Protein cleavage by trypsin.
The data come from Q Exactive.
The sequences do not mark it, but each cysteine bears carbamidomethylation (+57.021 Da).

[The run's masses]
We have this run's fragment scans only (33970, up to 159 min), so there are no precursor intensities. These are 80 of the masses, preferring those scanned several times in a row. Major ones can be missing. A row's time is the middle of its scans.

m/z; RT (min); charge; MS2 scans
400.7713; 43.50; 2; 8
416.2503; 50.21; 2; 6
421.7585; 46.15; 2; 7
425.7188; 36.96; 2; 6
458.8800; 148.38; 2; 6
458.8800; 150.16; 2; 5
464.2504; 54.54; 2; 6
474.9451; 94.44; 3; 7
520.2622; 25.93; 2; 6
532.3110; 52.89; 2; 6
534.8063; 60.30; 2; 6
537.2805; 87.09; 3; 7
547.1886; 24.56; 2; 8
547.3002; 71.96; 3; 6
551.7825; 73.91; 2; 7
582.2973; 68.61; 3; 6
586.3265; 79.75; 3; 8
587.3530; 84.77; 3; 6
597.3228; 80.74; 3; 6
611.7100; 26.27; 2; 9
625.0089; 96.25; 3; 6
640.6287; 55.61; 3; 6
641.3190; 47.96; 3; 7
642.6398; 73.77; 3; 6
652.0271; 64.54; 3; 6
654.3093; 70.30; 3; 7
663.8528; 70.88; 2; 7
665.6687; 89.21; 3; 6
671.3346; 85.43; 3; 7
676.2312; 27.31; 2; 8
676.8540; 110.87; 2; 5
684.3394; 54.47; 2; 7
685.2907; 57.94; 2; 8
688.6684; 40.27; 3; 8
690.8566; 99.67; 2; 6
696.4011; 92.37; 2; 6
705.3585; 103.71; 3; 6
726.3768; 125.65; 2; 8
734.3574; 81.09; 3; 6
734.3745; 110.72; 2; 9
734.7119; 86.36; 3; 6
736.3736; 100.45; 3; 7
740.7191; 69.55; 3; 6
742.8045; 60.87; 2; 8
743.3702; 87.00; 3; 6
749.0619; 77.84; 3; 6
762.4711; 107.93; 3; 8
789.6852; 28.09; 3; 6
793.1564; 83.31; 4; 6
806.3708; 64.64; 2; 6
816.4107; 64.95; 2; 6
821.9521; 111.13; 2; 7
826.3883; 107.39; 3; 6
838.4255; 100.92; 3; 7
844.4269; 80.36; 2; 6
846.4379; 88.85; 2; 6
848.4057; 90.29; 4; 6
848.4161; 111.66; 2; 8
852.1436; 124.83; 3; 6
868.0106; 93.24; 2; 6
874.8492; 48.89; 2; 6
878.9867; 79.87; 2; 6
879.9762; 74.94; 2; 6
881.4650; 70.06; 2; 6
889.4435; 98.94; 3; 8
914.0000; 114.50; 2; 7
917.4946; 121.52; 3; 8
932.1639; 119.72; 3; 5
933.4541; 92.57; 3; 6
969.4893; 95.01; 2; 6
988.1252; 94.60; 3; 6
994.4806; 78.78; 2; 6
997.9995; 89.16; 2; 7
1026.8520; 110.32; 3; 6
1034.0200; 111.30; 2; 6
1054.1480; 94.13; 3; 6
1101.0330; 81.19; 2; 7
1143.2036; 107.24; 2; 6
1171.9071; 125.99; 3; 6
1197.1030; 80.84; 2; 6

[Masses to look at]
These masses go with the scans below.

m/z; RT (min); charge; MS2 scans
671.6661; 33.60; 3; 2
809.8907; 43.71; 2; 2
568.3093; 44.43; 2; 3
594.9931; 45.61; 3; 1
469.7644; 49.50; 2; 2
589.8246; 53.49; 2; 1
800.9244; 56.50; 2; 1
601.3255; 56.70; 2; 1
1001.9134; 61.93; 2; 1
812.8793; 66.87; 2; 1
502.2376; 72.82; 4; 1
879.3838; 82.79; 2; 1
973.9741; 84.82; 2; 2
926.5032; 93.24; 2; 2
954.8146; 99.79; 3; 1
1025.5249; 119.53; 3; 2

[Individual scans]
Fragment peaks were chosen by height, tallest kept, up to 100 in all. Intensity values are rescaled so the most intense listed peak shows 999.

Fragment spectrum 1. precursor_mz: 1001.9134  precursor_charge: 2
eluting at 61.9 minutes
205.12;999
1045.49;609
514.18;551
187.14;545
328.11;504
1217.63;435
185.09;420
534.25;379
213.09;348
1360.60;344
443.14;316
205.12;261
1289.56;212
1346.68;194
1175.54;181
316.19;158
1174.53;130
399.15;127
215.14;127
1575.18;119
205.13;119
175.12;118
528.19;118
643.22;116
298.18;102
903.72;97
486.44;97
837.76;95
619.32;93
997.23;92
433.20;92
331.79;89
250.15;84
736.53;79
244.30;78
Interpreted peaks: [(175.12, "y1 +R"), (433.20, "y3 +EE"), (534.25, "y4 +T"), (1045.49, "y8"), (1174.53, "y9 +E"), (1289.56, "y10 +D"), (1360.60, "y11 +A"), (213.09, "b2 +[+26.0157]-DA"), (328.11, "b3 +D"), (443.14, "b4 +D"), (514.18, "b5 +A"), (643.22, "b6 +E"), (185.09, "a2"), (1175.54, "y9 13C")]
Match: [+26.0157]-DADDAEADEPEWVTEER, probability 90%

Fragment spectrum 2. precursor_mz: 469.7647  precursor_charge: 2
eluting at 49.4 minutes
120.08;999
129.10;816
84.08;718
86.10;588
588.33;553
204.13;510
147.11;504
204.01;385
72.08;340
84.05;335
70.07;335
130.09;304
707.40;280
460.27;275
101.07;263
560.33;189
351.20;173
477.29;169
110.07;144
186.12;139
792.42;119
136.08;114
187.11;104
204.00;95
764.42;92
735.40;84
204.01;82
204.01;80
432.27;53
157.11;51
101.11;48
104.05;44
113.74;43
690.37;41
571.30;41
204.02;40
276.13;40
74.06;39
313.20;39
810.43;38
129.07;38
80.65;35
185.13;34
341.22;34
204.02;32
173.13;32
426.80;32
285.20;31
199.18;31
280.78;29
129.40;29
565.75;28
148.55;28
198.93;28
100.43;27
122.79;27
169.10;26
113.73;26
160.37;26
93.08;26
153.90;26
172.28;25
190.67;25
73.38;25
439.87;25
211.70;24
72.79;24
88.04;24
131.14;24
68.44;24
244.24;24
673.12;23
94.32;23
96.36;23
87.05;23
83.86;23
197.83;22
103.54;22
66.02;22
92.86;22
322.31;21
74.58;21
Interpreted peaks: [(147.11, "y1 +K"), (204.13, "y2 +G"), (351.20, "y3 +F"), (313.20, "b3 +RGV"), (460.27, "b4 +F"), (588.33, "b5 +Q"), (735.40, "b6 +F"), (792.42, "b7 +G"), (129.10, "y1-18"), (130.09, "y1-17"), (186.12, "y2-18"), (187.11, "y2-17"), (571.30, "b5-17"), (285.20, "a3"), (432.27, "a4"), (560.33, "a5"), (707.40, "a6"), (764.42, "a7"), (72.08, "Imm-V"), (84.05, "Imm-Q-17"), (84.08, "Imm-K-17"), (101.07, "Imm-Q"), (101.11, "Imm-K"), (120.08, "Imm-F")]
Match: RGVFQFGK, probability 99%

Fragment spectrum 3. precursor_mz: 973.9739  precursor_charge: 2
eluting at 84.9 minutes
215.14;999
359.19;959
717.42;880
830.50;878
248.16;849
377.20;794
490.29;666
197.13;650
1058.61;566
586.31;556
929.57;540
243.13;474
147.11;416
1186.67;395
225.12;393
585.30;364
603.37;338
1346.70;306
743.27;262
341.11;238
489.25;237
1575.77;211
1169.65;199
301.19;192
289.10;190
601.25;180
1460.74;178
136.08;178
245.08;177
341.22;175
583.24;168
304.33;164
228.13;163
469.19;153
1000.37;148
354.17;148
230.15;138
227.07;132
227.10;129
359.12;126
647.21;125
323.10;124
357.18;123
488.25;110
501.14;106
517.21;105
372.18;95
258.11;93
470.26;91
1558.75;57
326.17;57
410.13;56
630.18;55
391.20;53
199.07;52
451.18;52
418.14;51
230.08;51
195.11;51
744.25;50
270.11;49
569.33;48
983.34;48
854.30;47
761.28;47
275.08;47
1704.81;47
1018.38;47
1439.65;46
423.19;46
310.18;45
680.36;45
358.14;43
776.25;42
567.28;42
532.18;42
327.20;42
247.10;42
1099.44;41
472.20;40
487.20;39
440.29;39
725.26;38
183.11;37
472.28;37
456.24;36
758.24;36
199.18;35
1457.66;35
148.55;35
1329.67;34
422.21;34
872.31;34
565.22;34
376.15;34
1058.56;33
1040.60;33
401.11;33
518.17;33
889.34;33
Interpreted peaks: [(147.11, "y1 +K"), (248.16, "y2 +T"), (377.20, "y3 +E"), (490.29, "y4 +I"), (603.37, "y5 +L"), (717.42, "y6 +N"), (830.50, "y7 +L"), (929.57, "y8 +V"), (1058.61, "y9 +E"), (1186.67, "y10 +Q"), (1346.70, "y11 +C"), (1460.74, "y12 +N"), (1575.77, "y13 +D"), (1704.81, "y14 +E"), (243.13, "b2 +EL"), (372.18, "b3 +E"), (487.20, "b4 +D"), (601.25, "b5 +N"), (761.28, "b6 +C"), (889.34, "b7 +Q"), (1018.38, "b8 +E"), (1457.66, "b12"), (230.15, "y2-18"), (359.19, "y3-18"), (472.28, "y4-18"), (1040.60, "y9-18"), (1169.65, "y10-17"), (1329.67, "y11-17"), (1558.75, "y13-17"), (225.12, "b2-18"), (354.17, "b3-18"), (469.19, "b4-18"), (583.24, "b5-18"), (743.27, "b6-18"), (744.25, "b6-17"), (872.31, "b7-17"), (1000.37, "b8-18"), (1099.44, "b9-18"), (1439.65, "b12-18"), (215.14, "a2"), (227.07, "internal ED-18"), (228.13, "internal LN"), (230.08, "internal DN"), (245.08, "internal ED"), (258.11, "internal QE"), (275.08, "internal NC"), (289.10, "internal CQ"), (327.20, "internal VLN"), (341.11, "internal EDN-18"), (341.22, "internal LNL"), (357.18, "internal QEV"), (359.12, "internal EDN"), (418.14, "internal CQE"), (440.29, "internal VLNL"), (456.24, "internal EVLN"), (470.26, "internal QEVL"), (472.20, "internal LEDN"), (517.21, "internal CQEV"), (518.17, "internal DNCQ"), (532.18, "internal NCQE")]
Match: ELEDNCQEVLNLIETK, probability 99%

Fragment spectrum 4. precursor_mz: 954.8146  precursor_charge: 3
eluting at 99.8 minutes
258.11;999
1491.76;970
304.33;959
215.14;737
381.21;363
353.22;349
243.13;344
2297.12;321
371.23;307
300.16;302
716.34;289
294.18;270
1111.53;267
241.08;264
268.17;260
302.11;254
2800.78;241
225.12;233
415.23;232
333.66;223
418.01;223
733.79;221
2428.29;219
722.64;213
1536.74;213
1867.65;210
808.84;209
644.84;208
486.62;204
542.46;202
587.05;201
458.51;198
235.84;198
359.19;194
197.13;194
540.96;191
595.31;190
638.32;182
Interpreted peaks: none
Match: unidentified

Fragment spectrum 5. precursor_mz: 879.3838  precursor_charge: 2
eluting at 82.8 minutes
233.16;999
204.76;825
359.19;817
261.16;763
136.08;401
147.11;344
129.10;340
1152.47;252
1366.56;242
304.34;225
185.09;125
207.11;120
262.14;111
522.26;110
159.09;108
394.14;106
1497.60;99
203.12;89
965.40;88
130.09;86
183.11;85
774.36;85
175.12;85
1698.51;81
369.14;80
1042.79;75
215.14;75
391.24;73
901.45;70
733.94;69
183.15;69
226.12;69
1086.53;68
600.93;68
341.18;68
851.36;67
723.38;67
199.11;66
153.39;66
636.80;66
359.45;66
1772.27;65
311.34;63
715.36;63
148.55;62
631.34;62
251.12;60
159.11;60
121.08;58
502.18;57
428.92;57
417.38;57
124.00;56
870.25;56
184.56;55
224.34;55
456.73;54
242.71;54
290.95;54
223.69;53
Interpreted peaks: [(147.11, "y1 +K"), (262.14, "y2 +D"), (359.19, "y3 +P"), (522.26, "y4 +Y"), (1152.47, "y9"), (1366.56, "y11 +DV"), (1497.60, "y12 +M"), (261.16, "b2 +LF"), (129.10, "y1-18"), (130.09, "y1-17"), (341.18, "y3-18"), (233.16, "a2"), (394.14, "internal FMD"), (502.18, "internal DEEQ"), (136.08, "Imm-Y")]
Match: LFMDVDEEQEYPDK, probability 99%

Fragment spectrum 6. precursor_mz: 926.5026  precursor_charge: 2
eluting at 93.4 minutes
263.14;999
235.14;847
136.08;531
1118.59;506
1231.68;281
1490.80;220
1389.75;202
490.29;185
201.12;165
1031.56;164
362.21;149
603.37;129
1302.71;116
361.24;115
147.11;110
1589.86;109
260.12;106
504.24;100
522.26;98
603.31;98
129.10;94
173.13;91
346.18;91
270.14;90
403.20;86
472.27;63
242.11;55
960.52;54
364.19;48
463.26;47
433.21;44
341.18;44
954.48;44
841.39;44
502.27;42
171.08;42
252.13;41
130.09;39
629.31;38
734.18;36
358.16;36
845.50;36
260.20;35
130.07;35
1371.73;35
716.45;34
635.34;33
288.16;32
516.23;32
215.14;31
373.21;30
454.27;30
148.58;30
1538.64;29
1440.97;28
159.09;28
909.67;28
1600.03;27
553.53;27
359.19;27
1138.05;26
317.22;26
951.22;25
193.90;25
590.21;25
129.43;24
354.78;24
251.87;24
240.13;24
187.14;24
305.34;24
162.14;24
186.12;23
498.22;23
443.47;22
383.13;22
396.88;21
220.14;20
Interpreted peaks: [(147.11, "y1 +K"), (260.20, "y2 +I"), (361.24, "y3 +T"), (490.29, "y4 +E"), (603.37, "y5 +L"), (716.45, "y6 +L"), (845.50, "y7 +E"), (960.52, "y8 +D"), (1031.56, "y9 +A"), (1118.59, "y10 +S"), (1231.68, "y11 +L"), (1302.71, "y12 +A"), (1389.75, "y13 +S"), (1490.80, "y14 +T"), (1589.86, "y15 +V"), (263.14, "b2 +VY"), (362.21, "b3 +V"), (463.26, "b4 +T"), (129.10, "y1-18"), (130.09, "y1-17"), (472.27, "y4-18"), (1371.73, "y13-18"), (603.31, "b6-18"), (235.14, "a2"), (173.13, "internal VT-28"), (187.14, "internal TI-28"), (201.12, "internal VT"), (215.14, "internal TI"), (242.11, "internal TSA-18"), (260.12, "internal TSA"), (270.14, "internal VTS-18"), (288.16, "internal VTS"), (346.18, "internal YVT-18"), (358.16, "internal DEL"), (359.19, "internal VTSA"), (364.19, "internal YVT"), (373.21, "internal TSAL"), (136.08, "Imm-Y")]
Match: VYVTSALSADELLETIK, probability 99%

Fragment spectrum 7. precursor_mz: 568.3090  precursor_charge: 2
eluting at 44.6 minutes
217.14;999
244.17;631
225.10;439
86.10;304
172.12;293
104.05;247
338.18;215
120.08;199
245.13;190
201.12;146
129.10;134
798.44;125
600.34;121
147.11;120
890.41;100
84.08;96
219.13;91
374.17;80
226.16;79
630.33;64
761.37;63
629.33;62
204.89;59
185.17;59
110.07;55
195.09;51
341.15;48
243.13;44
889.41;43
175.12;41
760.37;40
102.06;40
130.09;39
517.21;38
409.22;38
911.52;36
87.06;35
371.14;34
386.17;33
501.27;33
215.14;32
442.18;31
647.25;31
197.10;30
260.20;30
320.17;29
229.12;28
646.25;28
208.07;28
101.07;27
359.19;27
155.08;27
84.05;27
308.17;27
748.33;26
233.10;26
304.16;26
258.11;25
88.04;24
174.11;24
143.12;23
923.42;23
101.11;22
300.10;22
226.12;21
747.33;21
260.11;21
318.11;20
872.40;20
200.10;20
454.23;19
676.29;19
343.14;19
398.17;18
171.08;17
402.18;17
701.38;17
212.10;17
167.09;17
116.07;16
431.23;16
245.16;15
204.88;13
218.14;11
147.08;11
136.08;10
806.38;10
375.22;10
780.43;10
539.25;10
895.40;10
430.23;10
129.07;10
Interpreted peaks: [(147.11, "y1 +K"), (260.20, "y2 +L"), (375.22, "y3 +D"), (600.34, "y5 +PQ"), (701.38, "y6 +T"), (798.44, "y7 +P"), (911.52, "y8 +L"), (225.10, "b2 +SH"), (338.18, "b3 +L"), (129.10, "y1-18"), (130.09, "y1-17"), (780.43, "y7-18"), (320.17, "b3-18"), (197.10, "a2"), (341.15, "internal PQD"), (454.23, "internal PQDL"), (539.25, "internal PTPQD"), (84.05, "Imm-Q-17"), (84.08, "Imm-K-17"), (86.10, "Imm-L/I"), (88.04, "Imm-D"), (101.07, "Imm-Q"), (101.11, "Imm-K"), (110.07, "Imm-H")]
Match: SHLPTPQDLK, probability 99%
Apparently also in the isolation window: MIEMGAAADPK, 2+, precursor 567.27. Ions: y2 244.17, b2 245.13, y3 359.19, b3 374.17, y4 430.23, y5 501.27, y7 629.33, y8 760.37, y9 889.41

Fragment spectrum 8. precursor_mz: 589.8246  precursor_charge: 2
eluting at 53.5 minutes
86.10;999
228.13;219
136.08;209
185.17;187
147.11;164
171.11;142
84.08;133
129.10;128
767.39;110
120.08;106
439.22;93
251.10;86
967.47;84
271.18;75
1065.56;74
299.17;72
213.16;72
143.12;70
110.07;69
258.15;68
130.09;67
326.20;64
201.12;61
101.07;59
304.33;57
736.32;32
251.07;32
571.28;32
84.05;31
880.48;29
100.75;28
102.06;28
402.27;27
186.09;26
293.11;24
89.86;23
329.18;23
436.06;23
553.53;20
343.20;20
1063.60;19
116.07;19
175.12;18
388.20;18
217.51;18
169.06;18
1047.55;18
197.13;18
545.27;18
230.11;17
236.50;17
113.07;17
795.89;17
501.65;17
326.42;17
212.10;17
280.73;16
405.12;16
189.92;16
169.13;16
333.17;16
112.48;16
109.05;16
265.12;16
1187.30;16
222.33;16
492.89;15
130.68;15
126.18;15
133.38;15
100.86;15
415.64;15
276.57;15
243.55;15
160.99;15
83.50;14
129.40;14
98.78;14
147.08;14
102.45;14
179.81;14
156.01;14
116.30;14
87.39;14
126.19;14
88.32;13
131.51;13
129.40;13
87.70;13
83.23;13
Interpreted peaks: [(147.11, "y1 +K"), (439.22, "y3 +YE"), (767.39, "y6 +TQV"), (880.48, "y7 +L"), (1065.56, "y10 +GGA"), (171.11, "b2 +LG"), (228.13, "b3 +G"), (299.17, "b4 +A"), (129.10, "y1-18"), (130.09, "y1-17"), (258.15, "y2-18"), (1047.55, "y10-18"), (143.12, "a2"), (271.18, "a4"), (186.09, "internal GGA"), (212.10, "internal TQ-18"), (230.11, "internal TQ"), (265.12, "internal YE-28"), (293.11, "internal YE"), (329.18, "internal TQV"), (343.20, "internal LTQ"), (84.05, "Imm-E-18"), (84.08, "Imm-K-17"), (86.10, "Imm-L/I"), (101.07, "Imm-Q"), (102.06, "Imm-E"), (136.08, "Imm-Y")]
Match: LGGALTQVYEK, probability 99%

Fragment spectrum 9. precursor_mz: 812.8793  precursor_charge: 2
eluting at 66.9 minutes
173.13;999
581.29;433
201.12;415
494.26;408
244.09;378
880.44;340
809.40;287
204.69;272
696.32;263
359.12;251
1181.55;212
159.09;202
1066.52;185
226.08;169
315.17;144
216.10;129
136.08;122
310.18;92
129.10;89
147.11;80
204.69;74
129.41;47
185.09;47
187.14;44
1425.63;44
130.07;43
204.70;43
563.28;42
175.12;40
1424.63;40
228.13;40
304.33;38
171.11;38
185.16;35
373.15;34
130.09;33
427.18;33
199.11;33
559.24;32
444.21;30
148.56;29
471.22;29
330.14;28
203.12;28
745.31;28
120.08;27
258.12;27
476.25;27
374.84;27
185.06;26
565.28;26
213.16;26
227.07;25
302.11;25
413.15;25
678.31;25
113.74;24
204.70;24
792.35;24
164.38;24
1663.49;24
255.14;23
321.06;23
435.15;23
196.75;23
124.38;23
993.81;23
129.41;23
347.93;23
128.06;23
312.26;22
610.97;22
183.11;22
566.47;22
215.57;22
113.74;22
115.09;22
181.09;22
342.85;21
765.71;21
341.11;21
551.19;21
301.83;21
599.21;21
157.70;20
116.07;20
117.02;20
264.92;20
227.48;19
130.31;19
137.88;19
Interpreted peaks: [(147.11, "y1 +K"), (310.18, "y2 +Y"), (494.26, "y4 +PS"), (581.29, "y5 +S"), (696.32, "y6 +D"), (809.40, "y7 +I"), (880.44, "y8 +A"), (1066.52, "y9 +W"), (1181.55, "y10 +D"), (1424.63, "y12 +NE"), (201.12, "b2 +SL"), (315.17, "b3 +N"), (444.21, "b4 +E"), (559.24, "b5 +D"), (745.31, "b6 +W"), (129.10, "y1-18"), (130.09, "y1-17"), (476.25, "y4-18"), (563.28, "y5-18"), (678.31, "y6-18"), (183.11, "b2-18"), (427.18, "b4-17"), (173.13, "a2"), (185.09, "internal SP"), (216.10, "internal NE-28"), (226.08, "internal NE-18"), (228.13, "internal LN"), (244.09, "internal NE"), (258.12, "internal WA"), (302.11, "internal DW"), (341.11, "internal NED-18"), (359.12, "internal NED"), (373.15, "internal DWA"), (136.08, "Imm-Y"), (159.09, "Imm-W"), (1425.63, "y12 13C")]
Match: SLNEDWAIDSPSYK, probability 99%

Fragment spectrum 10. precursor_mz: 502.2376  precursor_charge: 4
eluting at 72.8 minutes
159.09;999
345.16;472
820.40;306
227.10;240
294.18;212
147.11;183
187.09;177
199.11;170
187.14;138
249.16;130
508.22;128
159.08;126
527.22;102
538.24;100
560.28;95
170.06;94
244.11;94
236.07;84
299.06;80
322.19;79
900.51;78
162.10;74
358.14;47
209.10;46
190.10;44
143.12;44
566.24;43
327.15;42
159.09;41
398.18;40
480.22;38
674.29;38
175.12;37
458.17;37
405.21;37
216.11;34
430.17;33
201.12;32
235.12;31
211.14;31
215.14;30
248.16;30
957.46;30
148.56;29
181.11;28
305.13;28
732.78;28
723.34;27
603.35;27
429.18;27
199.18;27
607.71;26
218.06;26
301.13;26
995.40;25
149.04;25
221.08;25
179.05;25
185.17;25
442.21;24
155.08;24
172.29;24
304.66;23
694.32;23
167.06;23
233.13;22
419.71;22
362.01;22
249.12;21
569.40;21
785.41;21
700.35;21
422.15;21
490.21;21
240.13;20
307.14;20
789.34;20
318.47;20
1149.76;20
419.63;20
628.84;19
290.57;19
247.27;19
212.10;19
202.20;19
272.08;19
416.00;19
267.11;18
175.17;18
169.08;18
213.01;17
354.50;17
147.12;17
Interpreted peaks: [(147.11, "y1 +K"), (294.18, "y2 +F"), (560.28, "y4 +HE"), (723.34, "y5 +Y"), (820.40, "y6 +P"), (957.46, "y7 +H"), (159.08, "b2 +TG"), (345.16, "b3 +W"), (508.22, "b4 +Y"), (405.21, "y3-18"), (327.15, "b3-18"), (490.21, "b4-18"), (700.35, "b6-18"), (480.22, "a4"), (181.11, "internal AH-28"), (199.11, "internal PE-28"), (209.10, "internal AH"), (211.14, "internal LP"), (216.11, "internal GW-28"), (227.10, "internal PE"), (235.12, "internal HP"), (244.11, "internal GW"), (267.11, "internal HE"), (301.13, "internal YH"), (358.14, "internal PEM"), (398.18, "internal HPY"), (429.18, "internal PEMA"), (430.17, "internal YHE"), (527.22, "internal PYHE"), (566.24, "internal PEMAH"), (674.29, "internal PYHEF"), (159.09, "Imm-W")]
Match: TGWYLPEMAHPYHEFK, probability 99%

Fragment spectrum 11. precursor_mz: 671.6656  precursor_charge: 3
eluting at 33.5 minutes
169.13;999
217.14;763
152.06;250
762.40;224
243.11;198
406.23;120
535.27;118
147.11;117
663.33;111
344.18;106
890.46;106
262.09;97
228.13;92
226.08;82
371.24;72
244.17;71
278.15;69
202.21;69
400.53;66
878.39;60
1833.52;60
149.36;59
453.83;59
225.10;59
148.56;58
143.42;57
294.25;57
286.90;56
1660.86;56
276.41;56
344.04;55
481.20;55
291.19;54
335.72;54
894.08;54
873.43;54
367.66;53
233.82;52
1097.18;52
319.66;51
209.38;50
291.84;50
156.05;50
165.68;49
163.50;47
Interpreted peaks: none
Match: no confident match

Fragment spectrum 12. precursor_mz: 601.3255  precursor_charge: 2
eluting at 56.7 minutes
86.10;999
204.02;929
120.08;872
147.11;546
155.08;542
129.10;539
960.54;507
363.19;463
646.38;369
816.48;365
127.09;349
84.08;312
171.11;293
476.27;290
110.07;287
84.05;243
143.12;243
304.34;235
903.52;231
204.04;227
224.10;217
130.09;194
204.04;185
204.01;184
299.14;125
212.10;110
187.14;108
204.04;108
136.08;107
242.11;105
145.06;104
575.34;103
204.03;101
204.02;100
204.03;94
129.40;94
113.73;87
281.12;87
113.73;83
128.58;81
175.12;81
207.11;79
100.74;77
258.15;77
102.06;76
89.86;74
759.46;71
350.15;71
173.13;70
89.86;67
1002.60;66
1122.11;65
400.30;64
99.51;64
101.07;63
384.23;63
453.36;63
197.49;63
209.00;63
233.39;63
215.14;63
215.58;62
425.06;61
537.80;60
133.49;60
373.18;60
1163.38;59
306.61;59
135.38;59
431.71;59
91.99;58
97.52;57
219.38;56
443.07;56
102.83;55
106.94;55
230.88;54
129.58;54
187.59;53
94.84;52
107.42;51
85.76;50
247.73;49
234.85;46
Interpreted peaks: [(147.11, "y1 +K"), (363.19, "y3 +SE"), (476.27, "y4 +L"), (575.34, "y5 +V"), (646.38, "y6 +A"), (759.46, "y7 +L"), (816.48, "y8 +G"), (903.52, "y9 +S"), (960.54, "y10 +G"), (145.06, "b2 +SG"), (242.11, "b3 +P"), (299.14, "b4 +G"), (129.10, "y1-18"), (130.09, "y1-17"), (258.15, "y2-18"), (224.10, "b3-18"), (281.12, "b4-18"), (212.10, "internal GPG"), (84.05, "Imm-E-18"), (84.08, "Imm-K-17"), (86.10, "Imm-L/I"), (102.06, "Imm-E")]
Match: SGPGSGLAVLSEK, probability 99%

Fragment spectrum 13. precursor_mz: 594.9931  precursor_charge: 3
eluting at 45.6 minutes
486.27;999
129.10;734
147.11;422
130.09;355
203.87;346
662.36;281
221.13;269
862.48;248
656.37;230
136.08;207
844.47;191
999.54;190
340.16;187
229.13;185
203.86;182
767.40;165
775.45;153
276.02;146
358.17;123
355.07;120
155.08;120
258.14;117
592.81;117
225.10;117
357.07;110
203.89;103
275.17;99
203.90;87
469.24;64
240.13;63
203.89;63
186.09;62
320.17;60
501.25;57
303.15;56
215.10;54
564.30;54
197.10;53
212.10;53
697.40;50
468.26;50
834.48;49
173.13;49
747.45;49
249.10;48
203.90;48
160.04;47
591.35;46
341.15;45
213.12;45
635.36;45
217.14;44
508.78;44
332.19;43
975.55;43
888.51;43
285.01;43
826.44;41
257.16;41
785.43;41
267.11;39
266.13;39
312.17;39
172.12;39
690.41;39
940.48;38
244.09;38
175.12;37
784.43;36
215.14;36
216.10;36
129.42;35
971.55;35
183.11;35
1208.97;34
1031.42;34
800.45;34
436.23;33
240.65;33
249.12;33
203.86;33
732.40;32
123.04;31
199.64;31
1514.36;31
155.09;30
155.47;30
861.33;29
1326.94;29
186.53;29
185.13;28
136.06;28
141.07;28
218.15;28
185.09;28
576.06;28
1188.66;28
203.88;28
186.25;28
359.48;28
Interpreted peaks: [(147.11, "y1 +K"), (275.17, "y2 +Q"), (332.19, "y3 +G"), (486.27, "y5 +PG"), (656.37, "y7 +GI"), (784.43, "y8 +Q"), (732.40, "y14(2+)"), (320.17, "b2 +YR"), (662.36, "b5 +LTQ"), (775.45, "b6 +I"), (862.48, "b7 +S"), (999.54, "b8 +H"), (564.30, "b9(2+) +Q"), (592.81, "b10(2+) +G"), (129.10, "y1-18"), (130.09, "y1-17"), (257.16, "y2-18"), (258.14, "y2-17"), (469.24, "y5-17"), (767.40, "y8-17"), (303.15, "b2-17"), (844.47, "b7-18"), (747.45, "a6"), (834.48, "a7"), (971.55, "a8"), (155.08, "internal PG"), (186.09, "internal QG"), (197.10, "internal SH-28"), (212.10, "internal PGG"), (215.14, "internal LT"), (225.10, "internal SH"), (266.13, "internal HQ"), (340.16, "internal PGGQ"), (436.23, "internal HQGI"), (136.08, "Imm-Y")]
Match: YRLTQISHQGIPGGQK, probability 99%

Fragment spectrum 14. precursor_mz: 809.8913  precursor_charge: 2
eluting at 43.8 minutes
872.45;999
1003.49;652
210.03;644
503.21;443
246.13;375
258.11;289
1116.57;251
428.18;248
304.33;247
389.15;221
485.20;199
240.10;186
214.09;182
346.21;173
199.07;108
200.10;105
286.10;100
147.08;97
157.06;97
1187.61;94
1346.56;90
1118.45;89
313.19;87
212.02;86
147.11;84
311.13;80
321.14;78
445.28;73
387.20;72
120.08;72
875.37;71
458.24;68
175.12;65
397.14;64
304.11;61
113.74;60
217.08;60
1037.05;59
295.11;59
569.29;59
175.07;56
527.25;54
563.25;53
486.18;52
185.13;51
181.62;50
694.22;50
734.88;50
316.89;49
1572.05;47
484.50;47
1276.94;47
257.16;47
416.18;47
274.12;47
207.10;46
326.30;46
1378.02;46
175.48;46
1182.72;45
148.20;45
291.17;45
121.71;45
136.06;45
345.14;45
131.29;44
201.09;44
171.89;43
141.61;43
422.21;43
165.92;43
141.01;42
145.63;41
Interpreted peaks: [(147.11, "y1 +K"), (346.21, "y3 +AQ"), (445.28, "y4 +V"), (872.45, "y8"), (1003.49, "y9 +M"), (1116.57, "y10 +I"), (1187.61, "y11 +A"), (175.07, "b2 +SS"), (304.11, "b3 +E"), (503.21, "b5 +QA"), (257.16, "y2-18"), (157.06, "b2-18"), (286.10, "b3-18"), (485.20, "b5-18"), (486.18, "b5-17"), (147.08, "a2"), (313.19, "internal QAI"), (345.14, "internal SEQ"), (416.18, "internal SEQA"), (428.18, "internal PSNE"), (527.25, "internal PSNEV")]
Match: SSEQAIMPSNEVAQK, probability 99%

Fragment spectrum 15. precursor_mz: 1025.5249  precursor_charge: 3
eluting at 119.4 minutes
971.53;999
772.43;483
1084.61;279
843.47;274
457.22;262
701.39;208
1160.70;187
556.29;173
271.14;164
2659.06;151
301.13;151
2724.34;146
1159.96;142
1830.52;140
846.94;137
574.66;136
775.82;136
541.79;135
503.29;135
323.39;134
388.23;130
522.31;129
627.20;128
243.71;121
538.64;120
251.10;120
Interpreted peaks: [(388.23, "y4"), (701.39, "y7 +AIE"), (772.43, "y8 +A"), (843.47, "y9 +A"), (971.53, "y11 +GA"), (1084.61, "y12 +L"), (271.14, "b3 +GVN"), (457.22, "b4 +W"), (556.29, "b5 +V"), (301.13, "internal NW")]
Match: GVNWVNPEDPNVIAENELLGAAAAIEAAAR, probability 90%

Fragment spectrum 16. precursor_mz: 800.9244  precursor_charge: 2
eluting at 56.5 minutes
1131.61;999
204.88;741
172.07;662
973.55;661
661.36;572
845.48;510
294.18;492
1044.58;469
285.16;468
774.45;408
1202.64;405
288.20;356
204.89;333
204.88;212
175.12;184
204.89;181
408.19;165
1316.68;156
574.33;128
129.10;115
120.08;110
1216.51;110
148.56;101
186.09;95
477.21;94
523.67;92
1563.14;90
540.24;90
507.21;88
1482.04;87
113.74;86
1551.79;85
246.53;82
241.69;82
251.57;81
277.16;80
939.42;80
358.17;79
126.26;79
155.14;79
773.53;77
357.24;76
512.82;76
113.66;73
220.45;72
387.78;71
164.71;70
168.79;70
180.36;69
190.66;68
Interpreted peaks: [(175.12, "y1 +R"), (288.20, "y2 +L"), (574.33, "y6"), (661.36, "y7 +S"), (774.45, "y8 +I"), (845.48, "y9 +A"), (973.55, "y10 +Q"), (1044.58, "y11 +A"), (1131.61, "y12 +S"), (1202.64, "y13 +A"), (1316.68, "y14 +N"), (172.07, "b2 +NG"), (285.16, "b3 +L"), (540.24, "b6-17"), (186.09, "internal NA"), (358.17, "internal ASAQ")]
Match: NGLNASAQAISGTGALR, probability 99%

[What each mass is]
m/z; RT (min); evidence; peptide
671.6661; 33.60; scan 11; unknown
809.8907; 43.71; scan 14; SSEQAIMPSNEVAQK
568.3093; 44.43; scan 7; SHLPTPQDLK
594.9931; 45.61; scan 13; YRLTQISHQGIPGGQK
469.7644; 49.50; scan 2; RGVFQFGK
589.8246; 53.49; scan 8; LGGALTQVYEK
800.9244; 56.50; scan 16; NGLNASAQAISGTGALR
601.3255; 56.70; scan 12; SGPGSGLAVLSEK
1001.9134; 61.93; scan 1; [+26.0157]-DADDAEADEPEWVTEER
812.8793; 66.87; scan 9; SLNEDWAIDSPSYK
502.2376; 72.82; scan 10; TGWYLPEMAHPYHEFK
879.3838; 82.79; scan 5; LFMDVDEEQEYPDK
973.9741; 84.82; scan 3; ELEDNCQEVLNLIETK
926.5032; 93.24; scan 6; VYVTSALSADELLETIK
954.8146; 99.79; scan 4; unknown
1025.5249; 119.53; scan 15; GVNWVNPEDPNVIAENELLGAAAAIEAAAR